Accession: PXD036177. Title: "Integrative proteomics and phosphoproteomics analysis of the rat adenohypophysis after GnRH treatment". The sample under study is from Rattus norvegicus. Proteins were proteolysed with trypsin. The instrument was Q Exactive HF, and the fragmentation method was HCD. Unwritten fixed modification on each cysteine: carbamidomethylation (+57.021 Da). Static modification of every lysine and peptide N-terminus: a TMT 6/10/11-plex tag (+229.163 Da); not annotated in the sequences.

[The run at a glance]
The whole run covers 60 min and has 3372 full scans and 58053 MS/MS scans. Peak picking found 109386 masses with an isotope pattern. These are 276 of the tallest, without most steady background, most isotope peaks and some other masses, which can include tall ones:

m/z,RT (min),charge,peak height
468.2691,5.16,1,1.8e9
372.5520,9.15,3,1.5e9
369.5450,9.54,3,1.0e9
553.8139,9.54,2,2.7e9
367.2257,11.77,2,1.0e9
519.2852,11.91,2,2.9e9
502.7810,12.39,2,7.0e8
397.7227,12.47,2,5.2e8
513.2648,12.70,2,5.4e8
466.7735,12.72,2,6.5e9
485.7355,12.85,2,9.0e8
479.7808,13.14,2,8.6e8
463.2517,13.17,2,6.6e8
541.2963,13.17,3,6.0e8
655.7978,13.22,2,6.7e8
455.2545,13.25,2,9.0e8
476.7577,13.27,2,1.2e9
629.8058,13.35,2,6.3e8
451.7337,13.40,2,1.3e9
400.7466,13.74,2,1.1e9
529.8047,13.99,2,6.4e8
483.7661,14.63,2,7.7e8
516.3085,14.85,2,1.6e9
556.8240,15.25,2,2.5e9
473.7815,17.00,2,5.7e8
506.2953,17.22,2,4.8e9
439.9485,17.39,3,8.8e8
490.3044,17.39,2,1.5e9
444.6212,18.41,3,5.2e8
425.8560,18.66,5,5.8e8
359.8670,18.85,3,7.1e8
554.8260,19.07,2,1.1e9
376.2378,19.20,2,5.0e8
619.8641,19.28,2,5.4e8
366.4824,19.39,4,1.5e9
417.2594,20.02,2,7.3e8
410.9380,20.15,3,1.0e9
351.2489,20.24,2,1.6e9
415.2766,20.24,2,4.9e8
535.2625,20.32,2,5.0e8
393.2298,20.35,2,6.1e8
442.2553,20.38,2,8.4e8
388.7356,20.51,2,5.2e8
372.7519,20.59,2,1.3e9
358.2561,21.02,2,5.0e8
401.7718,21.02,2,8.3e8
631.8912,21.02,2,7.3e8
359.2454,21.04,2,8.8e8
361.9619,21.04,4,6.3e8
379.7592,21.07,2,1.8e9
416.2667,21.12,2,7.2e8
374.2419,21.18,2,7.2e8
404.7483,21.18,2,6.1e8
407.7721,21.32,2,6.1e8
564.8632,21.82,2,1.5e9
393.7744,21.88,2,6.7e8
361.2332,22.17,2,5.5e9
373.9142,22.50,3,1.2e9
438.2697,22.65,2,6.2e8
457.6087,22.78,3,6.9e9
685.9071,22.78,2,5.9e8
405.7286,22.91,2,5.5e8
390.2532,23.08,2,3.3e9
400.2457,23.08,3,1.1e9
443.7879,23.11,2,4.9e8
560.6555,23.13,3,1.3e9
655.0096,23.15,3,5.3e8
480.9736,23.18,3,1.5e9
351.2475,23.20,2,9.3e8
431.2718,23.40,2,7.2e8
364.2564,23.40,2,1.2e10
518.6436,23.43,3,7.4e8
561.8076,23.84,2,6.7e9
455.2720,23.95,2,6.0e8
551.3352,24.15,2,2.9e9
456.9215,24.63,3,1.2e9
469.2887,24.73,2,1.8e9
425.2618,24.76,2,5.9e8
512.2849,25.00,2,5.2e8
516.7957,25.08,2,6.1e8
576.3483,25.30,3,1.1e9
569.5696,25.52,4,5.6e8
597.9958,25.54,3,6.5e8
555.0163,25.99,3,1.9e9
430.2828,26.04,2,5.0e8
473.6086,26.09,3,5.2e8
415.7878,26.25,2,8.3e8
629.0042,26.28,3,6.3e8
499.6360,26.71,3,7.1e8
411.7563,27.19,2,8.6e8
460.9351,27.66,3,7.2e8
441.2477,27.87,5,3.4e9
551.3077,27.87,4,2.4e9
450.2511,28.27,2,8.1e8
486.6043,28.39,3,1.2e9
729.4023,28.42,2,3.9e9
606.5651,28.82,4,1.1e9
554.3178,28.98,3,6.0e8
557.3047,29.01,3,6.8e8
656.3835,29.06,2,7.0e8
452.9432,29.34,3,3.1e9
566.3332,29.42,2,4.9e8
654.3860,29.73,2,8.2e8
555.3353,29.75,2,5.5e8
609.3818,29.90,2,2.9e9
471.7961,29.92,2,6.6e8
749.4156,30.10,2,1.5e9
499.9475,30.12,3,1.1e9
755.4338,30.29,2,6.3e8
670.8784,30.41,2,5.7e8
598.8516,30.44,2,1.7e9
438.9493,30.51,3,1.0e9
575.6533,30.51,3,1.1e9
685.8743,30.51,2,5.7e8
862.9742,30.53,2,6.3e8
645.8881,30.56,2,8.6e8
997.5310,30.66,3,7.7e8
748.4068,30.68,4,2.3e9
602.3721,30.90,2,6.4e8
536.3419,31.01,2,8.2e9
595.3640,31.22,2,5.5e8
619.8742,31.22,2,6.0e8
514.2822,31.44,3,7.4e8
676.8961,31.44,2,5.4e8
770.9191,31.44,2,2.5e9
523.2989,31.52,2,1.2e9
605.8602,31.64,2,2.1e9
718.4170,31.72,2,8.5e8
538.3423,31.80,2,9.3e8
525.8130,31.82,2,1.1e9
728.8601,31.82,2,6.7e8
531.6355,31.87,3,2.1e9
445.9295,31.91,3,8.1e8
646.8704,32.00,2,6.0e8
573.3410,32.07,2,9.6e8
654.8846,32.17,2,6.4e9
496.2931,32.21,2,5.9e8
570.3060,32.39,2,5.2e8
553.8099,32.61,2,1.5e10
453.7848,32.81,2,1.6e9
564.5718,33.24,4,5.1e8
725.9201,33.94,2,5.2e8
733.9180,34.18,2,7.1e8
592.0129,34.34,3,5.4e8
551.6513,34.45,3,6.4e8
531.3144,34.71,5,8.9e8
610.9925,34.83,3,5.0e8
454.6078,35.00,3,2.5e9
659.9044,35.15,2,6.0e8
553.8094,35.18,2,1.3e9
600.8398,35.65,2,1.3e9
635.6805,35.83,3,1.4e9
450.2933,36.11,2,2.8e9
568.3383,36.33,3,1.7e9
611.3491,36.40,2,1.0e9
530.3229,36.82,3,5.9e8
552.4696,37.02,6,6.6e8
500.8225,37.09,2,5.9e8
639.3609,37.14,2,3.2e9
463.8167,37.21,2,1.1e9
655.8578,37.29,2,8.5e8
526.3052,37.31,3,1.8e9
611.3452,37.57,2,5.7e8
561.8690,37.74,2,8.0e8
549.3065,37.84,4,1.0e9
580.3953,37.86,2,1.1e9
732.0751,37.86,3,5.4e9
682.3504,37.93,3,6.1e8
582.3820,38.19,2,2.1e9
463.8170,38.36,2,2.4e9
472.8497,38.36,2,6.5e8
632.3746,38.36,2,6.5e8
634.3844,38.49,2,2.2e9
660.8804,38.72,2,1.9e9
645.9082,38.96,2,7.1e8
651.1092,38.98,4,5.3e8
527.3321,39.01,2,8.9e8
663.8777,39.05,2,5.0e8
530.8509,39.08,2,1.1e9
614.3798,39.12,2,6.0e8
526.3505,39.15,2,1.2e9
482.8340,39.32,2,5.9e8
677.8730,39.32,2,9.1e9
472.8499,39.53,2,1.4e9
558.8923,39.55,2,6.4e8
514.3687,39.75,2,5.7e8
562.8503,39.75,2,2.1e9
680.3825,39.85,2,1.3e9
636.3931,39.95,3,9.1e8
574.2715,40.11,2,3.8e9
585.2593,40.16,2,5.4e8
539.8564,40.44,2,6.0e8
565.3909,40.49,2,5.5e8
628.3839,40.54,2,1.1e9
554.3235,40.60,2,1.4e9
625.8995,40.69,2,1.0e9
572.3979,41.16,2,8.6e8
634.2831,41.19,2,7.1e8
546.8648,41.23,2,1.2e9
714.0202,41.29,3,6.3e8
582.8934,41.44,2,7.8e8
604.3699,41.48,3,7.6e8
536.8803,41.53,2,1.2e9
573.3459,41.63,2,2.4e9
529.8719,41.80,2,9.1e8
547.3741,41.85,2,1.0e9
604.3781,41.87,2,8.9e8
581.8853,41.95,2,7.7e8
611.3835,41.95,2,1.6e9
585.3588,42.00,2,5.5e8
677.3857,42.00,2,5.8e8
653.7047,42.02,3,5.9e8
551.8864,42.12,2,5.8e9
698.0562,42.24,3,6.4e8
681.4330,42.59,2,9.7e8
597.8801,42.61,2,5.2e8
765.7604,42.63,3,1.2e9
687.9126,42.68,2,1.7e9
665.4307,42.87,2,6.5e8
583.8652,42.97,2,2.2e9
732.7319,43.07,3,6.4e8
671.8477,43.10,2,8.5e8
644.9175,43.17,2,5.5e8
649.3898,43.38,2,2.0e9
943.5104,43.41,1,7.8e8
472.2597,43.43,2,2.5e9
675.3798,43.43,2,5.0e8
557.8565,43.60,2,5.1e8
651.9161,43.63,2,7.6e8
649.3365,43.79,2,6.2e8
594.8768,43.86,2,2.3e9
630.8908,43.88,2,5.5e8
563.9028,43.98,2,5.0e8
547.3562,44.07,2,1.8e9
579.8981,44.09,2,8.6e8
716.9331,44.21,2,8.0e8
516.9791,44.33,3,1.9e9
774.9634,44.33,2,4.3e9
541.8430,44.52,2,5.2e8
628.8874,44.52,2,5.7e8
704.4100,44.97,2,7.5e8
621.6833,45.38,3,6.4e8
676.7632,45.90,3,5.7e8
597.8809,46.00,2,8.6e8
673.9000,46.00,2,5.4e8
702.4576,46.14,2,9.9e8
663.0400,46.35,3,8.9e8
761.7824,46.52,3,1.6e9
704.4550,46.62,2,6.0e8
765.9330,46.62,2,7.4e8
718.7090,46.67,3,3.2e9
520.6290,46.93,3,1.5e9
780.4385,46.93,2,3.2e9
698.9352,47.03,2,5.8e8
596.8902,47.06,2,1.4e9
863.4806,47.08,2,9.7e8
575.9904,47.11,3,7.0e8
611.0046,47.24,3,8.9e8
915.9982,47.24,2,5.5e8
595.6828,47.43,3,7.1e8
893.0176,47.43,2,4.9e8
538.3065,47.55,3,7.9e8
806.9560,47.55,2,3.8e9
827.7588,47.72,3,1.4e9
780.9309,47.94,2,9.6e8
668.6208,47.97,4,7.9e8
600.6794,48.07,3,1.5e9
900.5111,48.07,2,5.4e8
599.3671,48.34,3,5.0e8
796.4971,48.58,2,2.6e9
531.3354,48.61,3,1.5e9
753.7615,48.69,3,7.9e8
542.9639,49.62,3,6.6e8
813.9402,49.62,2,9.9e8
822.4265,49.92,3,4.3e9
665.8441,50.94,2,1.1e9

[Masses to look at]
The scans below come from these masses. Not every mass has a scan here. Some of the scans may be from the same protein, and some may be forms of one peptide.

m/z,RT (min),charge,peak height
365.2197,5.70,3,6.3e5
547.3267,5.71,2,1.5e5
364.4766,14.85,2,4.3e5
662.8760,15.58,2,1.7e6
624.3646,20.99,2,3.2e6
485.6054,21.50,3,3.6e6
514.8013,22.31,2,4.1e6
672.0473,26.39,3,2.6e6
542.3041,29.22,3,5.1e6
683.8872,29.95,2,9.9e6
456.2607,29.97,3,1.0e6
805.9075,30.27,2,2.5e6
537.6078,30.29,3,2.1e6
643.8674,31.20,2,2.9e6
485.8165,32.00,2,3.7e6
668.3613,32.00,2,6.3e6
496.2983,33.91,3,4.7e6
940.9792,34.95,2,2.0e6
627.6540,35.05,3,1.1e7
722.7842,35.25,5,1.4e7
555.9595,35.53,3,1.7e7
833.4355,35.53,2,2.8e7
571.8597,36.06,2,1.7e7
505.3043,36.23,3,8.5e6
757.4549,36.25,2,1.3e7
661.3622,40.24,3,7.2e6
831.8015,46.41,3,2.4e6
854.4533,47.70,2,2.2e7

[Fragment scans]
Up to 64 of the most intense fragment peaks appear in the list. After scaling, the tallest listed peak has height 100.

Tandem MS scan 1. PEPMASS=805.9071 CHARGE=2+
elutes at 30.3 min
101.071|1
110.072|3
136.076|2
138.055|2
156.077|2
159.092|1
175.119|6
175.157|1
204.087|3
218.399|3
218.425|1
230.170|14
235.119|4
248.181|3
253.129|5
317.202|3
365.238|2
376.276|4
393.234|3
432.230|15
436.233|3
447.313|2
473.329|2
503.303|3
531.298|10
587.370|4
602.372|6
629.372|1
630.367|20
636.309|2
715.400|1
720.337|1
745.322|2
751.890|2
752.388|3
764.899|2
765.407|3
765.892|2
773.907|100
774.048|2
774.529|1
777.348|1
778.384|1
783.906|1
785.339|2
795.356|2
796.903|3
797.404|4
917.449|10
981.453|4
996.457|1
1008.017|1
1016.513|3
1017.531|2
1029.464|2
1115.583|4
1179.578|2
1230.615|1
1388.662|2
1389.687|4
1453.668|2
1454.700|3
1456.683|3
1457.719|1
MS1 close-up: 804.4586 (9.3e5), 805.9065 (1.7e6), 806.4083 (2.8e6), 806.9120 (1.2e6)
Matches:
  SDVVPM[Oxidation]TAENFR 99%
From: a variant or close relative of Peptidyl-prolyl cis-trans isomerase A (Ppia, P10111)
Peak assignments:
175.119 y_1
230.170 whole tag
317.202 b_1
432.230 b_2
436.233 y_3
503.303 a_3
531.298 b_3
602.372 a_4
630.367 b_4
636.309 y_5
720.337 y_6-NH3
773.907 parent-CH4SO++
796.903 parent-H2O++
797.404 parent-H2O++ iso1
917.449 y_8-CH4SO
981.453 y_8
1016.513 y_9-CH4SO
1115.583 y_10-CH4SO
1179.578 y_10
1230.615 y_11-CH4SO

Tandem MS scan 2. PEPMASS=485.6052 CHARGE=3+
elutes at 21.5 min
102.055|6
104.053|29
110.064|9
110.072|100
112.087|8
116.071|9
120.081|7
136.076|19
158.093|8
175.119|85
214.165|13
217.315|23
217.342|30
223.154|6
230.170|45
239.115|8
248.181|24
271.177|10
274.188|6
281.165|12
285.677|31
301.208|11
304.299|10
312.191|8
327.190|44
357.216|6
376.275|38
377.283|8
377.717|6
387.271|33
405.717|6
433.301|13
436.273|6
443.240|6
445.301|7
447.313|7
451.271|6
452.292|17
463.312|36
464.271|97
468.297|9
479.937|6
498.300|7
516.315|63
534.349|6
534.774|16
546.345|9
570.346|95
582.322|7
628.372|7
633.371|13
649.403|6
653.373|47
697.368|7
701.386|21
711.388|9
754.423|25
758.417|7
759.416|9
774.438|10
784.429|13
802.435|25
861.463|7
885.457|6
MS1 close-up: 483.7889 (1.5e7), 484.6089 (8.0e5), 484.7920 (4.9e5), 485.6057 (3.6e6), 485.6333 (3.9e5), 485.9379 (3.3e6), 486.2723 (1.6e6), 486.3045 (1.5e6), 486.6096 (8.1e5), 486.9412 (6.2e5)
Matches: no reliable match

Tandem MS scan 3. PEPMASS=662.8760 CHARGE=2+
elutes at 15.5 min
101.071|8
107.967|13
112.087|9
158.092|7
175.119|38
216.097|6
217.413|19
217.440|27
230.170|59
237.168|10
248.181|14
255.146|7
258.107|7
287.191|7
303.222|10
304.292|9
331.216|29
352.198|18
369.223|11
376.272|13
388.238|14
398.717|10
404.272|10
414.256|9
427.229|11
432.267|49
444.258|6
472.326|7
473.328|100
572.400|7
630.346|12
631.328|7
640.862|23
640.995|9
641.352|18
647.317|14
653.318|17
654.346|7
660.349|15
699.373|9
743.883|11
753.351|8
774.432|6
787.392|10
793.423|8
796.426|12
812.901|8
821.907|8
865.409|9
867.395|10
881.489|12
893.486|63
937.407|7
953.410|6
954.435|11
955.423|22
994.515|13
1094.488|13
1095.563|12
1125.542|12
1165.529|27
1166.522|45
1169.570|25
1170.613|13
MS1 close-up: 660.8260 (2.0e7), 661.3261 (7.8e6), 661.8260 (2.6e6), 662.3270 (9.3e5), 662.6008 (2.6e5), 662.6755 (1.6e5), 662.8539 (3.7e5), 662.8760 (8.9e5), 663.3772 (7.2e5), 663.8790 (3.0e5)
Matches:
  TTPPPSAPTAR 99%
From: Rho GTPase-activating protein 21 (Arhgap21, A0A8I6GDA1)
Peak assignments:
112.087 imm(R-NH3)
158.092 y_1-NH3
175.119 y_1
230.170 whole tag
303.222 a_1
331.216 b_1
398.717 y_8++
404.272 a_2
414.256 b_2-H2O
427.229 y_4-NH3
432.267 b_2
444.258 y_4
699.373 y_7
796.426 y_8
881.489 b_7
893.486 y_9
994.515 y_10

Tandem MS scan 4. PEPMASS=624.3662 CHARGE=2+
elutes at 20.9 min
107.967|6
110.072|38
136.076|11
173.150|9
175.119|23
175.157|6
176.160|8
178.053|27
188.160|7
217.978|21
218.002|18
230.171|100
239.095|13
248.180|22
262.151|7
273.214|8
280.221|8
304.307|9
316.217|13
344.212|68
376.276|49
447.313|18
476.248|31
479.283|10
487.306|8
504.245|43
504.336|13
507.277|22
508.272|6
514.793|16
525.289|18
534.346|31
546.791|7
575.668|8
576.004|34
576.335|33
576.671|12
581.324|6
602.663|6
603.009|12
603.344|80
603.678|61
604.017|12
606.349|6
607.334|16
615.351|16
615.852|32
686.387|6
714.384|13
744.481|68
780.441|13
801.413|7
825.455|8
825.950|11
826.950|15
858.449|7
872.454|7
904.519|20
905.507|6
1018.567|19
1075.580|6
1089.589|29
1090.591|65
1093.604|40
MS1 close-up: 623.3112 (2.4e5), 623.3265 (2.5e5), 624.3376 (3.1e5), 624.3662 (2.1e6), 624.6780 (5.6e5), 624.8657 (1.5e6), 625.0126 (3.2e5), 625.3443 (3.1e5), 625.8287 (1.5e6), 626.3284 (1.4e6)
Matches:
  NCPISAK 99%
From: Microtubule-actin cross-linking factor 1 (Macf1, D3ZHV2)
Peak assignments:
230.171 whole tag
316.217 a_1
344.212 b_1
376.276 y_1
447.313 y_2
476.248 a_2
504.245 b_2
534.346 y_3
615.351 parent-H2O++
615.852 parent-NH3++
686.387 a_4
714.384 b_4
744.481 y_5
801.413 b_5
872.454 b_6
904.519 y_6

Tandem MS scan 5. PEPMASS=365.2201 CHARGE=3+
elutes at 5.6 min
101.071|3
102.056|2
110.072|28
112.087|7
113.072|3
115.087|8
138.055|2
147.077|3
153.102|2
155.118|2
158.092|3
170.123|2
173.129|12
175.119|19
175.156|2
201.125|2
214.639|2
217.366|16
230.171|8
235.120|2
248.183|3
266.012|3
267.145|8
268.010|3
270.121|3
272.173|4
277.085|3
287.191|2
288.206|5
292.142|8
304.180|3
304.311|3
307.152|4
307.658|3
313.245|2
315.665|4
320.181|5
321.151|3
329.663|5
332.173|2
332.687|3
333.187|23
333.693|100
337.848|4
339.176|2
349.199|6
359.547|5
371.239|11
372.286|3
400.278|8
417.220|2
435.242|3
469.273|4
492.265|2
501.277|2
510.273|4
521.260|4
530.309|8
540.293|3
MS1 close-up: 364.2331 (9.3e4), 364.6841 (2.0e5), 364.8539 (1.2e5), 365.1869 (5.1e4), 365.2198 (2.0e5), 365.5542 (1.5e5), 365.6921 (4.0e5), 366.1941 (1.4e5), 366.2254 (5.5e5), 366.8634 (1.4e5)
Matches:
  GIHERPR 80%
  other 20%
From: Rho GTPase-activating protein 21 (Arhgap21, A0A8I6GDA1), if the peptide is right
Peak assignments:
102.056 imm(E)
110.072 imm(H)
112.087 imm(R-NH3)
158.092 y_1-NH3
175.119 y_1
214.639 y_3++
230.171 whole tag
272.173 y_2
287.191 b_1
333.693 b_4++
339.176 y_5-NH3++
359.547 parent-NH3+++
372.286 a_2
400.278 b_2
540.293 y_4-NH3

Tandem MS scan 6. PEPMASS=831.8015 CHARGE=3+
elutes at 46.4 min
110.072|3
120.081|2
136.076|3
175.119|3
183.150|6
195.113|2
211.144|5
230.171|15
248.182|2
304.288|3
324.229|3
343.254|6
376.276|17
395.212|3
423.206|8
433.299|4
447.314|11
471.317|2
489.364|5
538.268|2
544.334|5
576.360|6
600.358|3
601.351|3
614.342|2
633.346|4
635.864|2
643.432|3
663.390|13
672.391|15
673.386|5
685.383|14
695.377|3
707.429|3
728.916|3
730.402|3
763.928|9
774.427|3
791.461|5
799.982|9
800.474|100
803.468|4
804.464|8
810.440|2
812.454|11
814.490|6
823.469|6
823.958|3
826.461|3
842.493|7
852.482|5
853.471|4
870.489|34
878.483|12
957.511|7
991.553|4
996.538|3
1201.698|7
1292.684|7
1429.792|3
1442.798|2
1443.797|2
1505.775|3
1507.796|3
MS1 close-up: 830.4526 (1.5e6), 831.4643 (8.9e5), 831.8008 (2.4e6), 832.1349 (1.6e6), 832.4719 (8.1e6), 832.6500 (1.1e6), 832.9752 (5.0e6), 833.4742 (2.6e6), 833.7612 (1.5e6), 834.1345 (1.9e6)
Matches:
  SLNQPTPPPMPILSQSEAK 99%
From: Microtubule-actin cross-linking factor 1 (Macf1, D3ZHV2)
Peak assignments:
230.171 whole tag
324.229 internal-PIL
376.276 y_1
423.206 internal-PPPM
447.314 y_2
544.334 b_3
576.360 y_3
601.351 y_9++
633.346 internal-PPPMPI
663.390 y_4
672.391 b_4
763.928 y_12++
774.427 y_5-NH3
791.461 y_5
812.454 y_13++
842.493 a_6
852.482 b_6-H2O
853.471 b_6-NH3
870.489 b_6
878.483 y_6
991.553 y_7
1201.698 y_9
1292.684 b_10
1429.792 y_11

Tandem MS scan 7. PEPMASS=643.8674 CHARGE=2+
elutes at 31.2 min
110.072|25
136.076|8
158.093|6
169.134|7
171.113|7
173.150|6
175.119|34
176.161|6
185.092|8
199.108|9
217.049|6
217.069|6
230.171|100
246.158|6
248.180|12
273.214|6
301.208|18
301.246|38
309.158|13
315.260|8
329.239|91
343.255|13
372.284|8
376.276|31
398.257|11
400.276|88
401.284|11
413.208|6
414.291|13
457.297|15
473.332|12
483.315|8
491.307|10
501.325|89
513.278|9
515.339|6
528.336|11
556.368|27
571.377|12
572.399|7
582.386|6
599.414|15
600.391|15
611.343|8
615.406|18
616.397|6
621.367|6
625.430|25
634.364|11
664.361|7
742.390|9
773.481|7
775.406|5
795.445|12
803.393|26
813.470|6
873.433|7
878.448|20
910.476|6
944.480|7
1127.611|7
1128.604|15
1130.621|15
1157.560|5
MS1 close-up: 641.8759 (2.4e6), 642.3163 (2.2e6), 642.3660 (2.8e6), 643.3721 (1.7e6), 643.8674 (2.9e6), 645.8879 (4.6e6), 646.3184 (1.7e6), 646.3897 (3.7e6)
Matches:
  IAQAAELADR 90%
From: Microtubule-actin cross-linking factor 1 (Macf1, D3ZHV2)
Peak assignments:
158.093 y_1-NH3
175.119 y_1
230.171 whole tag
315.260 a_1
343.255 b_1
414.291 b_2
813.470 b_6
944.480 y_9

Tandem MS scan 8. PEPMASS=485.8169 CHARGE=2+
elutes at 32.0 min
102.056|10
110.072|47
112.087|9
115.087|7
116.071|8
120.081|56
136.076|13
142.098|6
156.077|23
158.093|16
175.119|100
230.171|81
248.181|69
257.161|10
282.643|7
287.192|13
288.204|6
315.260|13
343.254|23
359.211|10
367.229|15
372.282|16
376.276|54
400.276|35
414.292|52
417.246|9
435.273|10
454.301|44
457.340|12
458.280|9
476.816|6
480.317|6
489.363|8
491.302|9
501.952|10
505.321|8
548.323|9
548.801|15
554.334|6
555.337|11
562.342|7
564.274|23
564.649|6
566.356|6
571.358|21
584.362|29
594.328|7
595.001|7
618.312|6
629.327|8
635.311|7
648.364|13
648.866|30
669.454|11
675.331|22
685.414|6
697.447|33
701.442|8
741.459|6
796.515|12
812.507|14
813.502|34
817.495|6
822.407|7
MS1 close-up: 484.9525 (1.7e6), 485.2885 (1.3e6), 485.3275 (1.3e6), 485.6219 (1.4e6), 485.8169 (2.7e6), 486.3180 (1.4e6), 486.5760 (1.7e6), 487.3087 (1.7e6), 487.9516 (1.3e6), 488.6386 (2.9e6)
Matches:
  GIPSIVR 55%
  other 45%
From: Rho GTPase-activating protein 21 (Arhgap21, A0A8I6GDA1), if the peptide is right
Peak assignments:
112.087 imm(R-NH3)
158.093 y_1-NH3
175.119 y_1
230.171 whole tag
257.161 y_2-NH3
287.192 b_1
372.282 a_2
400.276 b_2
476.816 parent-H2O++
554.334 y_5-NH3
566.356 b_4-H2O
571.358 y_5
584.362 b_4
669.454 a_5
697.447 b_5
796.515 b_6

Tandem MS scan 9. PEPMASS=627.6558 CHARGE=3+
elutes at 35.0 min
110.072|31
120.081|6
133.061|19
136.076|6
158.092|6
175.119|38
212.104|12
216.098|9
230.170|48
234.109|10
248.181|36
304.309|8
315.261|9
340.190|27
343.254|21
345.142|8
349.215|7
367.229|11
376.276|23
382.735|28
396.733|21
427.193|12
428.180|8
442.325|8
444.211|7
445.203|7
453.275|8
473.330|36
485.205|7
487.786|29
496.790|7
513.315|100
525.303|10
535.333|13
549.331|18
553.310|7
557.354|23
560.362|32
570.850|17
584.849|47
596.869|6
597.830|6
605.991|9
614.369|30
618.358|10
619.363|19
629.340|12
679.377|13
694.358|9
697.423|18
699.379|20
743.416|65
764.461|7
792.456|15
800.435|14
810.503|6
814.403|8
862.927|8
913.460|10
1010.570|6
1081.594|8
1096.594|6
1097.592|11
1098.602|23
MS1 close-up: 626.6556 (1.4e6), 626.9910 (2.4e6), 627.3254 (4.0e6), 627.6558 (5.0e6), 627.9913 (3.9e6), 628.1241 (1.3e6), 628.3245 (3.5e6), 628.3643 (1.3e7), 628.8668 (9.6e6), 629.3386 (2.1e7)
Matches:
  HTGPGILSMANAGPNTN 99%
From: Peptidyl-prolyl cis-trans isomerase A (Ppia, P10111)
Peak assignments:
110.072 imm(H)
133.061 y_1
212.104 internal-GPG
216.098 y_2-H2O
230.170 whole tag
234.109 y_2
340.190 b_5++
367.229 b_1
396.733 b_6++
427.193 y_4-H2O
428.180 y_4-NH3
445.203 y_4
453.275 b_7++
485.205 y_5-NH3
487.786 b_8-H2O++
496.790 b_8++
525.303 b_3
553.310 b_9-H2O++
597.830 b_10++
679.377 b_5
764.461 a_6
792.456 b_6

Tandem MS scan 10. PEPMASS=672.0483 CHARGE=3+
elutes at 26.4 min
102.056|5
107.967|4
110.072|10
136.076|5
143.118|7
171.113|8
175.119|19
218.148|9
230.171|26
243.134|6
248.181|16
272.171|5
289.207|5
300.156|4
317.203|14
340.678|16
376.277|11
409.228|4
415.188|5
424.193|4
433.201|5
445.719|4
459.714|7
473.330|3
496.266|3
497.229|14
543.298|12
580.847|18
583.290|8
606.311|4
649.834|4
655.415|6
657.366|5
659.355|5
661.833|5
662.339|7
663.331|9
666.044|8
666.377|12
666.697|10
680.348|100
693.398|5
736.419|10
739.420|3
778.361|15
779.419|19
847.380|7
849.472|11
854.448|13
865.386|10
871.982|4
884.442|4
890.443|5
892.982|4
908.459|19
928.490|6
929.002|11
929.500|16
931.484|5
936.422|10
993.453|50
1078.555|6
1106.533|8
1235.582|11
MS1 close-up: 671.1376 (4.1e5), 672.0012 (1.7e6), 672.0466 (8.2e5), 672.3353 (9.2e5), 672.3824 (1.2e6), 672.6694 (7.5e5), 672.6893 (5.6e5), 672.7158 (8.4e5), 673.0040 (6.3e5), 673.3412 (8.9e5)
Matches:
  SPEPVDTTSEIKPR 90%
From: Marker of proliferation Ki-67 (Mki67, D4A0Y6)
Peak assignments:
102.056 imm(E)
175.119 y_1
230.171 whole tag
272.171 y_2
289.207 a_1
317.203 b_1
543.298 b_3
580.847 y_8++
666.044 parent-H2O+++
666.377 parent-NH3+++
736.419 y_11++
739.420 b_5
849.472 y_13++
854.448 b_6
871.982 b_12++
Likely also present: SMGTGDSAGLEVPSSPHR, 3+, precursor 672.00. Ions: y_3 409.228, y_4 496.266, b_4 606.311, b_5 663.331, y_6 680.348, b_6 778.361, y_7 779.419, y_8 908.459, b_9 993.453, b_10 1106.533, b_11 1235.582

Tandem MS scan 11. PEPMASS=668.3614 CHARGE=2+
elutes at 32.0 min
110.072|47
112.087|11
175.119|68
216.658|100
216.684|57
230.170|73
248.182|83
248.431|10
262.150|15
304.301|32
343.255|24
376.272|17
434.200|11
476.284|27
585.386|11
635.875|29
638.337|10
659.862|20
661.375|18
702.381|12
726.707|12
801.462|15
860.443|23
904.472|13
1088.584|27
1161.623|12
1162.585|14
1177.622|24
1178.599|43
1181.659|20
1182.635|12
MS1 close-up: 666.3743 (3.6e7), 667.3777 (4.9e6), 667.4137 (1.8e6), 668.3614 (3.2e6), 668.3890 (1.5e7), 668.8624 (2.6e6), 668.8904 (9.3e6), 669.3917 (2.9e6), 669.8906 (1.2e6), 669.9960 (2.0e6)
Matches:
  LIECDTLSR 98%
From: Rho GTPase-activating protein 21 (Arhgap21, A0A8I6GDA1)
Peak assignments:
112.087 imm(R-NH3)
175.119 y_1
230.170 whole tag
262.150 y_2
343.255 b_1
476.284 y_4
585.386 b_3
860.443 b_5
1161.623 b_8

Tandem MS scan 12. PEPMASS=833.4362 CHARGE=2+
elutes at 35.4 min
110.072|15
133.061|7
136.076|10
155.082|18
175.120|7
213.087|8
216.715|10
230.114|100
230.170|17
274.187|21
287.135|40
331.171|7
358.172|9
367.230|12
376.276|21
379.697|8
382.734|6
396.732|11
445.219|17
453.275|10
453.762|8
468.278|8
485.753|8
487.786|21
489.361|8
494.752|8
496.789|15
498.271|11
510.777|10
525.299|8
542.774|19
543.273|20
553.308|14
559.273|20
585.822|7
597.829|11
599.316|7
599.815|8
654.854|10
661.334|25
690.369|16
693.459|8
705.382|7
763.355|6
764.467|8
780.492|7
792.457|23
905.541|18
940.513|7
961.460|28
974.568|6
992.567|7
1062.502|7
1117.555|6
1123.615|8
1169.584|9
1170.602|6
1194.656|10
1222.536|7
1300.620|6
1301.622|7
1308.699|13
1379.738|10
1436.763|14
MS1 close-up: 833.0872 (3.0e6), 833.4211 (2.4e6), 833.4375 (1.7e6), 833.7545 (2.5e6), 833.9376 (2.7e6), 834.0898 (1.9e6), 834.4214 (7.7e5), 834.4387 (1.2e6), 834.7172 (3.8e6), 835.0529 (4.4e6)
Relative to scan 9, the neutral mass is about 215.09 Da lighter. The peaks in common include that scan's b_1, b_3, b_6, b_7++, b_8++, b_10++ and y_1. Shifted by that mass: that scan's y_4 to 230.114 (y_2 here).
Matches:
  HTGPGILSMANAGPN 99%
From: Peptidyl-prolyl cis-trans isomerase A (Ppia, P10111)
Peak assignments:
110.072 imm(H)
133.061 y_1
155.082 internal-GP
213.087 y_2-NH3
230.114 y_2
230.170 whole tag
287.135 y_3
358.172 y_4
367.230 b_1
453.275 b_7++
468.278 b_2
487.786 b_8-H2O++
496.789 b_8++
525.299 b_3
553.308 b_9-H2O++
597.829 b_10++
654.854 b_11++
690.369 b_12++
764.467 a_6
792.457 b_6
905.541 b_7
974.568 b_8-H2O
992.567 b_8
1123.615 b_9
1194.656 b_10
1308.699 b_11
1379.738 b_12
1436.763 b_13

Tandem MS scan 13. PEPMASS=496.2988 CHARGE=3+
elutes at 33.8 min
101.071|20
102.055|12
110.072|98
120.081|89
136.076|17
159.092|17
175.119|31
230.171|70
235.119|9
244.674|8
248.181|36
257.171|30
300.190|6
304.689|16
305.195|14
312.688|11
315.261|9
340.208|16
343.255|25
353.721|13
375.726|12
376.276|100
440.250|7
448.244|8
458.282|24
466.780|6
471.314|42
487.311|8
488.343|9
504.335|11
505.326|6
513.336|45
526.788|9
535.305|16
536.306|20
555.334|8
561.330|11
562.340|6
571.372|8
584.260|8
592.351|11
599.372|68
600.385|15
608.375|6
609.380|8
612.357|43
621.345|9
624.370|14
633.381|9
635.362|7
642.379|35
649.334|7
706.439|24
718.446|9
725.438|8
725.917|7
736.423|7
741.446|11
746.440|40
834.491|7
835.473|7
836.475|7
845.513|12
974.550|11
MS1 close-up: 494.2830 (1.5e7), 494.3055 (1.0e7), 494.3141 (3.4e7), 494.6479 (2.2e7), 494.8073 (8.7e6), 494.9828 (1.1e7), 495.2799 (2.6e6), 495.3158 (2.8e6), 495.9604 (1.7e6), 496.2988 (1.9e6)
Matches:
  LQQFVEHK 99%
From: Microtubule-actin cross-linking factor 1 (Macf1, D3ZHV2)
Peak assignments:
101.071 imm(Q)
102.055 imm(E)
110.072 imm(H)
120.081 imm(F)
230.171 whole tag
257.171 y_2++
312.688 y_3-H2O++
315.261 a_1
343.255 b_1
376.276 y_1
471.314 b_2
513.336 y_2
571.372 a_3
599.372 b_3
624.370 y_3-H2O
642.379 y_3
718.446 a_4
741.446 y_4
746.440 b_4
845.513 b_5
974.550 b_6

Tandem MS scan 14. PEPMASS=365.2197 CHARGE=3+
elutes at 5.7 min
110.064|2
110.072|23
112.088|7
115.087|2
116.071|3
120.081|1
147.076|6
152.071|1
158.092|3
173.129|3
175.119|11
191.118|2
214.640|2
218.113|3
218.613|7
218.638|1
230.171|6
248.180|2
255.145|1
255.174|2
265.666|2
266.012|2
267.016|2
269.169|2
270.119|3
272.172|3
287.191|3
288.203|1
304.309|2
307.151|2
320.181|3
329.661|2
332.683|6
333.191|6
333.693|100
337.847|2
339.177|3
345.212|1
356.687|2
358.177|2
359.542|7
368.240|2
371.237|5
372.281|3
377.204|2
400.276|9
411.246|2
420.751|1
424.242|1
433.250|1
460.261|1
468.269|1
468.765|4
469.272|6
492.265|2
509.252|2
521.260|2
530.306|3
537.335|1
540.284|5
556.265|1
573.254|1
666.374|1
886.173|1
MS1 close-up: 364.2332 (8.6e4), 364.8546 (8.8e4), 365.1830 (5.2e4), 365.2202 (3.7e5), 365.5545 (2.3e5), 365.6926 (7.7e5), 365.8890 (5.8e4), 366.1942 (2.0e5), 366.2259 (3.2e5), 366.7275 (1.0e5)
Matches:
  GIHERPR 99%
From: Rho GTPase-activating protein 21 (Arhgap21, A0A8I6GDA1)
Peak assignments:
110.072 imm(H)
112.088 imm(R-NH3)
158.092 y_1-NH3
175.119 y_1
214.640 y_3++
230.171 whole tag
255.145 y_2-NH3
269.169 b_3++
272.172 y_2
287.191 b_1
333.693 b_4++
339.177 y_5-NH3++
359.542 parent-NH3+++
372.281 a_2
400.276 b_2
411.246 y_3-NH3
537.335 b_3
540.284 y_4-NH3
666.374 b_4

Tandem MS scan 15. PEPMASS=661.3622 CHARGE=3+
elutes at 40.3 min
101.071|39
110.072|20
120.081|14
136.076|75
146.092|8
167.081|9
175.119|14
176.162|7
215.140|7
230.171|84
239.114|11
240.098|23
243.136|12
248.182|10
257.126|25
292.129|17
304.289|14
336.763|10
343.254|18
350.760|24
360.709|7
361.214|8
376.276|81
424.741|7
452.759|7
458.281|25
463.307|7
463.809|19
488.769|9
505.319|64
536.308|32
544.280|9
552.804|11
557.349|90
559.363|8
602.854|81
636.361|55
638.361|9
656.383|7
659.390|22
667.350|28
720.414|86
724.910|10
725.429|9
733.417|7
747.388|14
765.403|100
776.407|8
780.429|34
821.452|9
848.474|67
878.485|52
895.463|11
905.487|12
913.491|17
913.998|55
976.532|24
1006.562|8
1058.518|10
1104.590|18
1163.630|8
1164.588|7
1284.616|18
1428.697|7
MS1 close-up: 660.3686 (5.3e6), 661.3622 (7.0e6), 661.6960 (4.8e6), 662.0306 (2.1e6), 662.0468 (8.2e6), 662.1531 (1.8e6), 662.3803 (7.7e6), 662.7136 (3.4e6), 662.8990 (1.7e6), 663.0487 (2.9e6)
Matches:
  VEVYQQQIEMEK 99%
From: Microtubule-actin cross-linking factor 1 (Macf1, D3ZHV2)
Peak assignments:
101.071 imm(Q)
136.076 imm(Y)
215.140 internal-IE-CO
230.171 whole tag
243.136 internal-IE
257.126 internal-QQ
292.129 internal-YQ
376.276 y_1
458.281 b_2
505.319 y_2
557.349 b_3
636.361 y_3
720.414 b_4
747.388 y_4-H2O
765.403 y_4
848.474 b_5
878.485 y_5
976.532 b_6
1104.590 b_7
Likely also present: LKPEYDIMCK, 3+, precursor 662.05. Ions: y_2 536.308, y_3 667.350, y_4 780.429, y_5 895.463, y_6 1058.518, y_8 1284.616

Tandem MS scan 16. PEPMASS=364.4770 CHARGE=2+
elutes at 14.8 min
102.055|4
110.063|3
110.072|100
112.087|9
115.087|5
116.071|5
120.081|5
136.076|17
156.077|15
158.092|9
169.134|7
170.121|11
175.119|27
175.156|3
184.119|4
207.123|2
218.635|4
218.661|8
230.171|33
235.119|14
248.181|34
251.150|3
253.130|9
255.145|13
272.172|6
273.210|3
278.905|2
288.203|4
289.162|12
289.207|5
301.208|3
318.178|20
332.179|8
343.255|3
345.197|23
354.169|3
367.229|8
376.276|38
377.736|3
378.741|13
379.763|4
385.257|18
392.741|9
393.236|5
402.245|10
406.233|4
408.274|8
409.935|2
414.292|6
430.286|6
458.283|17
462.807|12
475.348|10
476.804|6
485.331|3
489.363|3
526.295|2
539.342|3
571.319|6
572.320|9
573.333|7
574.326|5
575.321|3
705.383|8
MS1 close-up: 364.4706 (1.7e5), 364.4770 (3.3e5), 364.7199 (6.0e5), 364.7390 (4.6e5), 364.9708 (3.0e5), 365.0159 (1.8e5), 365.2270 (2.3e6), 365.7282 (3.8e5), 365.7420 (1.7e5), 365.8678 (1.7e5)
Matches: no confident match

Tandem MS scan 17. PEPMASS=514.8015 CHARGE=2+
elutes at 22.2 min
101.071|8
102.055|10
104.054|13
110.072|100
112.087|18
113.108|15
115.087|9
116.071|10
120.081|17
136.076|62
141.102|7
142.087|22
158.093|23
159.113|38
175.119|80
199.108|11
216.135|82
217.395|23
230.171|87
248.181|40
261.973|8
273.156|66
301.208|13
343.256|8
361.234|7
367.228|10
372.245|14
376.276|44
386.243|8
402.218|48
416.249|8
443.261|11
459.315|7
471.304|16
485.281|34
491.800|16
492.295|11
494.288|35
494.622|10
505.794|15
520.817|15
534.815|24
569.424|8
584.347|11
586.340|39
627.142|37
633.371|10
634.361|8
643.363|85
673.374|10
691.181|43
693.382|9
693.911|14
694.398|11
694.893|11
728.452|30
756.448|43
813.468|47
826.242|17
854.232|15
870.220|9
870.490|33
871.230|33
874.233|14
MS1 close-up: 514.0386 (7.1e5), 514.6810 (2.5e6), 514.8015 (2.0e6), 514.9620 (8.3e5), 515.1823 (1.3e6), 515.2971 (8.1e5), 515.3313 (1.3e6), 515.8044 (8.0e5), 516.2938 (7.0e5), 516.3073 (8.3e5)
Matches: unknown

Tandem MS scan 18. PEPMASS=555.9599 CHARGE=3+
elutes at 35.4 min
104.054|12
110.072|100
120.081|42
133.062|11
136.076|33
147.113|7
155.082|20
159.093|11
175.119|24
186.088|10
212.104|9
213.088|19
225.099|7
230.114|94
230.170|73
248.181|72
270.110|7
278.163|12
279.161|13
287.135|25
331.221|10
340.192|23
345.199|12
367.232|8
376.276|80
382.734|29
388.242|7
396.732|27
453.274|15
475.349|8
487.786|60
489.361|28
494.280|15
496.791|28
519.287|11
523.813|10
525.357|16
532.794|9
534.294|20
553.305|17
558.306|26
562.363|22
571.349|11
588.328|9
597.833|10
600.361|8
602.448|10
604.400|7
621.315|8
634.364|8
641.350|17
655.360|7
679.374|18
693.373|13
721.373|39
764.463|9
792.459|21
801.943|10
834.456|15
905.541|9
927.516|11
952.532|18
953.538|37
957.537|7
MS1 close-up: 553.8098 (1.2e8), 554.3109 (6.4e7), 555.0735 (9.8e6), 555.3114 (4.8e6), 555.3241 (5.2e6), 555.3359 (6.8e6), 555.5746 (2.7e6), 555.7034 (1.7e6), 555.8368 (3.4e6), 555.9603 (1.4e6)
The same neutral mass as scan 12, in a different charge state and at about the same time. Shared peaks include that scan's b_6, b_7, b_7++, b_8++, b_10++, y_1, y_2 and y_3.
Matches:
  HTGPGILSMANAGPN 99%
From: Peptidyl-prolyl cis-trans isomerase A (Ppia, P10111)
Peak assignments:
104.054 imm(M)
110.072 imm(H)
133.062 y_1
212.104 y_2-H2O
213.088 y_2-NH3
230.114 y_2
230.170 whole tag
270.110 y_3-NH3
287.135 y_3
340.192 b_5++
367.232 b_1
396.732 b_6++
453.274 b_7++
487.786 b_8-H2O++
496.791 b_8++
553.305 b_9-H2O++
597.833 b_10++
679.374 b_5
764.463 a_6
792.459 b_6
905.541 b_7

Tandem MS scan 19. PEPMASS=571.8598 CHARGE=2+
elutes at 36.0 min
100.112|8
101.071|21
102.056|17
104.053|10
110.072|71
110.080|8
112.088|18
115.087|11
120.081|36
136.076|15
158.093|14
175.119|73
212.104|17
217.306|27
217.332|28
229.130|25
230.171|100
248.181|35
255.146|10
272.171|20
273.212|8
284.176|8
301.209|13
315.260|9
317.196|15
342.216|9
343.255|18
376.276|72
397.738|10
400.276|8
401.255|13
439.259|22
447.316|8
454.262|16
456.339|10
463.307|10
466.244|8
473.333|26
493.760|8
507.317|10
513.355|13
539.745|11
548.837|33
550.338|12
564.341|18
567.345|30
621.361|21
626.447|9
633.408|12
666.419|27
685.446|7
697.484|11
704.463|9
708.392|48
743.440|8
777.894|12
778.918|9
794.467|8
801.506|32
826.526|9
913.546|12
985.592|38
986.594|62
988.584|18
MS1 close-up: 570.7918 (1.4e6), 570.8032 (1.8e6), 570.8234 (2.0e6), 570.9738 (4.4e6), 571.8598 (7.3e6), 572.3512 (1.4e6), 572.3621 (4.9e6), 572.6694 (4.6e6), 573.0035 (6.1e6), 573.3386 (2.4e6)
Matches:
  AVLLAEAAR 99%
From: Sterol regulatory element-binding protein 2 (Srebf2, Q3T1I5)
Peak assignments:
102.056 imm(E)
112.088 imm(R-NH3)
158.093 y_1-NH3
175.119 y_1
229.130 y_2-NH3
230.171 whole tag
273.212 a_1
301.209 b_1
317.196 y_3
400.276 b_2
513.355 b_3
626.447 b_4
697.484 b_5
743.440 y_7
826.526 b_6
Likely also present: HSLVQTLSGGMK, 3+, precursor 572.67. Ions: y_1 376.276, b_2 454.262, y_2 507.317, y_3 564.341, b_3 567.345, y_4 621.361, b_4 666.419, y_5 708.392

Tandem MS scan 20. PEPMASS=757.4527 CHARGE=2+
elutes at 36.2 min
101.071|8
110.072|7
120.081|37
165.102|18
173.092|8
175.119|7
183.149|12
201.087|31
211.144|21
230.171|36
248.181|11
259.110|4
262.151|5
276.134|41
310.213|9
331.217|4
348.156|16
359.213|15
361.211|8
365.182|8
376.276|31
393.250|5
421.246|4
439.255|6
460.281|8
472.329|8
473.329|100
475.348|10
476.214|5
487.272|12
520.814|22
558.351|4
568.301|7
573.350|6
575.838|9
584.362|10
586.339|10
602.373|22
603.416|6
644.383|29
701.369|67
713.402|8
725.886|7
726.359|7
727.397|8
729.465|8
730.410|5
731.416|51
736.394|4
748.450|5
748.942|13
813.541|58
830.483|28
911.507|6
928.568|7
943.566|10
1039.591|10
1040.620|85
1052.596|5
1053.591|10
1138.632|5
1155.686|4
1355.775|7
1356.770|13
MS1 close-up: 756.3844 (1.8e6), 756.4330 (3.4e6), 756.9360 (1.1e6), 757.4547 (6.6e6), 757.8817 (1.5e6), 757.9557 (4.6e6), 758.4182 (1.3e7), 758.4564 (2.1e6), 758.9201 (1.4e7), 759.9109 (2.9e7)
Matches:
  EQVDPLQVK 99%
From: Microtubule-actin cross-linking factor 1 (Macf1, D3ZHV2)
Peak assignments:
101.071 imm(Q)
230.171 whole tag
331.217 a_1
359.213 b_1
376.276 y_1
475.348 y_2
487.272 b_2
558.351 a_3
586.339 b_3
701.369 b_4
748.450 parent-H2O++
748.942 parent-NH3++
813.541 y_5
911.507 b_6
928.568 y_6
1138.632 b_8
1155.686 y_8

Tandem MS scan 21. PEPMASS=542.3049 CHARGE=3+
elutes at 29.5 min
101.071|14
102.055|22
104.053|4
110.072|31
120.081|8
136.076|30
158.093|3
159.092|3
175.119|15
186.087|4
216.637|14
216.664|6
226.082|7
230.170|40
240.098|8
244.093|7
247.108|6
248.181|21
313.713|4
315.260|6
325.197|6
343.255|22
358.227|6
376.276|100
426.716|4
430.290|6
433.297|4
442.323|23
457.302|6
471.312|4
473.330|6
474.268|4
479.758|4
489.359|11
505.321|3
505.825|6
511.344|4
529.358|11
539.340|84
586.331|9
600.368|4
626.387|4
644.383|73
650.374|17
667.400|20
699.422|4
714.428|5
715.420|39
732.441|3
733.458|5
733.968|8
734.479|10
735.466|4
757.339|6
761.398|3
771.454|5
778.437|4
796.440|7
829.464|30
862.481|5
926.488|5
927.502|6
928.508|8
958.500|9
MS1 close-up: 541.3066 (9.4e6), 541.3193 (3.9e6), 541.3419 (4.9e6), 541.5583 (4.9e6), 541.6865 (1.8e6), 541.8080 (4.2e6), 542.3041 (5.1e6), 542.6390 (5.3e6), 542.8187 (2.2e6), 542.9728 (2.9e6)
Matches:
  LVSDANEQYK 99%
From: Microtubule-actin cross-linking factor 1 (Macf1, D3ZHV2)
Peak assignments:
101.071 imm(Q)
102.055 imm(E)
136.076 imm(Y)
158.093 internal-AN-CO
186.087 internal-AN
226.082 internal-NE-H2O
230.170 whole tag
244.093 internal-NE
315.260 a_1
343.255 b_1
376.276 y_1
442.323 b_2
511.344 b_3-H2O
529.358 b_3
539.340 y_2
644.383 b_4
650.374 y_3-NH3
667.400 y_3
715.420 b_5
778.437 y_4-H2O
796.440 y_4
829.464 b_6
958.500 b_7

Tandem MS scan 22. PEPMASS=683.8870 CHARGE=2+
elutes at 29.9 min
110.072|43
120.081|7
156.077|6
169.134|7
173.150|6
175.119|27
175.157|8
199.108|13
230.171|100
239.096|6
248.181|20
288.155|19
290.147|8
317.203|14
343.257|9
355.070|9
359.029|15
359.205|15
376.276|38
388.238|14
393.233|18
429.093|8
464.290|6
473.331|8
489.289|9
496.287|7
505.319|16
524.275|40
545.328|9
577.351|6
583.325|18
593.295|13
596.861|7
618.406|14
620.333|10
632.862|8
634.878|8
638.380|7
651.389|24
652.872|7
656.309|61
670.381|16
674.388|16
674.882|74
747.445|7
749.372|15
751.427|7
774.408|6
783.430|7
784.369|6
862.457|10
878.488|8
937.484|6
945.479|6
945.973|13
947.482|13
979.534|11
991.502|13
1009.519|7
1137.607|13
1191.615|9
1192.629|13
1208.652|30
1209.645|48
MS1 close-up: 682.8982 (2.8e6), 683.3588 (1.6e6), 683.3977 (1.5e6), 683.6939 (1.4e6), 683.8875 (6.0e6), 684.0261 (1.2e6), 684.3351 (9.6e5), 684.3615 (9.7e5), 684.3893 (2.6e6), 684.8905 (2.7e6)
Matches:
  SATMELEK 99%
From: Microtubule-actin cross-linking factor 1 (Macf1, D3ZHV2)
Peak assignments:
230.171 whole tag
317.203 b_1
376.276 y_1
388.238 b_2
489.289 b_3
505.319 y_2
618.406 y_3
620.333 b_4
674.882 parent-H2O++
747.445 y_4
749.372 b_5
862.457 b_6
878.488 y_5
979.534 y_6
991.502 b_7

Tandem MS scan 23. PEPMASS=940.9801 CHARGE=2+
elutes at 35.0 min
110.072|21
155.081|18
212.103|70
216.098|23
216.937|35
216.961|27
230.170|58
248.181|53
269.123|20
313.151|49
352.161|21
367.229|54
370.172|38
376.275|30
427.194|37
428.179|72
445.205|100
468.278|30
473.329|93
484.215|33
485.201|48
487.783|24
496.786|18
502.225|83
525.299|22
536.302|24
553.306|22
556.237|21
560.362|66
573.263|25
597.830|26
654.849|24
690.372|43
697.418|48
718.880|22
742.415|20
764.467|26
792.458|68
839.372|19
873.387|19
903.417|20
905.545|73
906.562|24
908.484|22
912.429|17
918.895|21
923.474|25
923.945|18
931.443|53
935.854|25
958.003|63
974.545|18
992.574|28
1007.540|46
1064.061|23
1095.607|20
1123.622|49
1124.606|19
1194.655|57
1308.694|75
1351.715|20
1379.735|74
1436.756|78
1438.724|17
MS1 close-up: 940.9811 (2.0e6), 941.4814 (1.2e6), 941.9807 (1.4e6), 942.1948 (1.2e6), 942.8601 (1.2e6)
Same neutral mass as scan 9, in a different charge state and at about the same time. Shared peaks include scan 9's b_1, b_3, b_6, b_8++, b_10++ and y_4.
Matches:
  HTGPGILSMANAGPNTN 99%
From: Peptidyl-prolyl cis-trans isomerase A (Ppia, P10111)
Peak assignments:
110.072 imm(H)
155.081 internal-GP
212.103 internal-PN
216.098 y_2-H2O
230.170 whole tag
269.123 internal-GPN
313.151 internal-PNT
367.229 b_1
370.172 internal-GPNT
427.194 y_4-H2O
428.179 y_4-NH3
445.205 y_4
468.278 b_2
484.215 y_5-H2O
485.201 y_5-NH3
487.783 b_8-H2O++
496.786 b_8++
502.225 y_5
525.299 b_3
553.306 b_9-H2O++
556.237 y_6-NH3
573.263 y_6
597.830 b_10++
654.849 b_11++
690.372 b_12++
718.880 b_13++
764.467 a_6
792.458 b_6
905.545 b_7
992.574 b_8
1123.622 b_9
1194.655 b_10
1308.694 b_11
1379.735 b_12
1436.756 b_13

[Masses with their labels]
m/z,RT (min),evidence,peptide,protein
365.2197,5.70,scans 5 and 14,GIHERPR,Arhgap21
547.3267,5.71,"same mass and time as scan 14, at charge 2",GIHERPR,Arhgap21
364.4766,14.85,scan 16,unknown,-
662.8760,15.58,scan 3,TTPPPSAPTAR,Arhgap21
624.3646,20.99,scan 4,NCPISAK,Macf1
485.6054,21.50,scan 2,unknown,-
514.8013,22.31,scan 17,unknown,-
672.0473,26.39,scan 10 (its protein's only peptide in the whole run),SPEPVDTTSEIKPR,Mki67 (rests on one peptide)
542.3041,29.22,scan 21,LVSDANEQYK,Macf1
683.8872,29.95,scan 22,SATMELEK,Macf1
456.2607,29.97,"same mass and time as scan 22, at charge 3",SATMELEK,Macf1
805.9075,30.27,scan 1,SDVVPM[Oxidation]TAENFR,a variant or close relative of Ppia
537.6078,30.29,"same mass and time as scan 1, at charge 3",SDVVPM[Oxidation]TAENFR,a variant or close relative of Ppia
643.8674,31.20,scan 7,IAQAAELADR,Macf1
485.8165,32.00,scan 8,GIPSIVR (uncertain),"Arhgap21, if the peptide is right"
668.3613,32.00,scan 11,LIECDTLSR,Arhgap21
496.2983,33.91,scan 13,LQQFVEHK,Macf1
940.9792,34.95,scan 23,HTGPGILSMANAGPNTN,Ppia
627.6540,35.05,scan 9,HTGPGILSMANAGPNTN,Ppia
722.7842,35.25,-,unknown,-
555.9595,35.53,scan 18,HTGPGILSMANAGPN,Ppia
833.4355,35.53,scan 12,HTGPGILSMANAGPN,Ppia
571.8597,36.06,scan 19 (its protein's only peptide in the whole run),AVLLAEAAR,Srebf2 (rests on one peptide)
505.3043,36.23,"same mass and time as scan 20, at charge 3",EQVDPLQVK,Macf1
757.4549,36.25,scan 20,EQVDPLQVK,Macf1
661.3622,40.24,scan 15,VEVYQQQIEMEK,Macf1
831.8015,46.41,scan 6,SLNQPTPPPMPILSQSEAK,Macf1
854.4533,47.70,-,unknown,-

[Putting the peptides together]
- Scans 1, 9, 12, 18 and 23: 3 peptides of Peptidyl-prolyl cis-trans isomerase A (Ppia, P10111) or of its close relatives.
- Scans 3, 11 and 14: 3 peptides of Rho GTPase-activating protein 21 (Arhgap21, A0A8I6GDA1). These scans cover residues 321-331, 542-548 and 1718-1726 of its 1981 residues. Scans 5 and 8 may belong here too.
- Scans 4, 6, 7, 13, 15, 20, 21 and 22: 8 peptides of Microtubule-actin cross-linking factor 1 (Macf1, D3ZHV2). These scans cover residues 2166-2173, 2757-2763, 3215-3223, 3344-3353, 3686-3695, 3978-3985, 4203-4214 and 5009-5027 of its 5430 residues.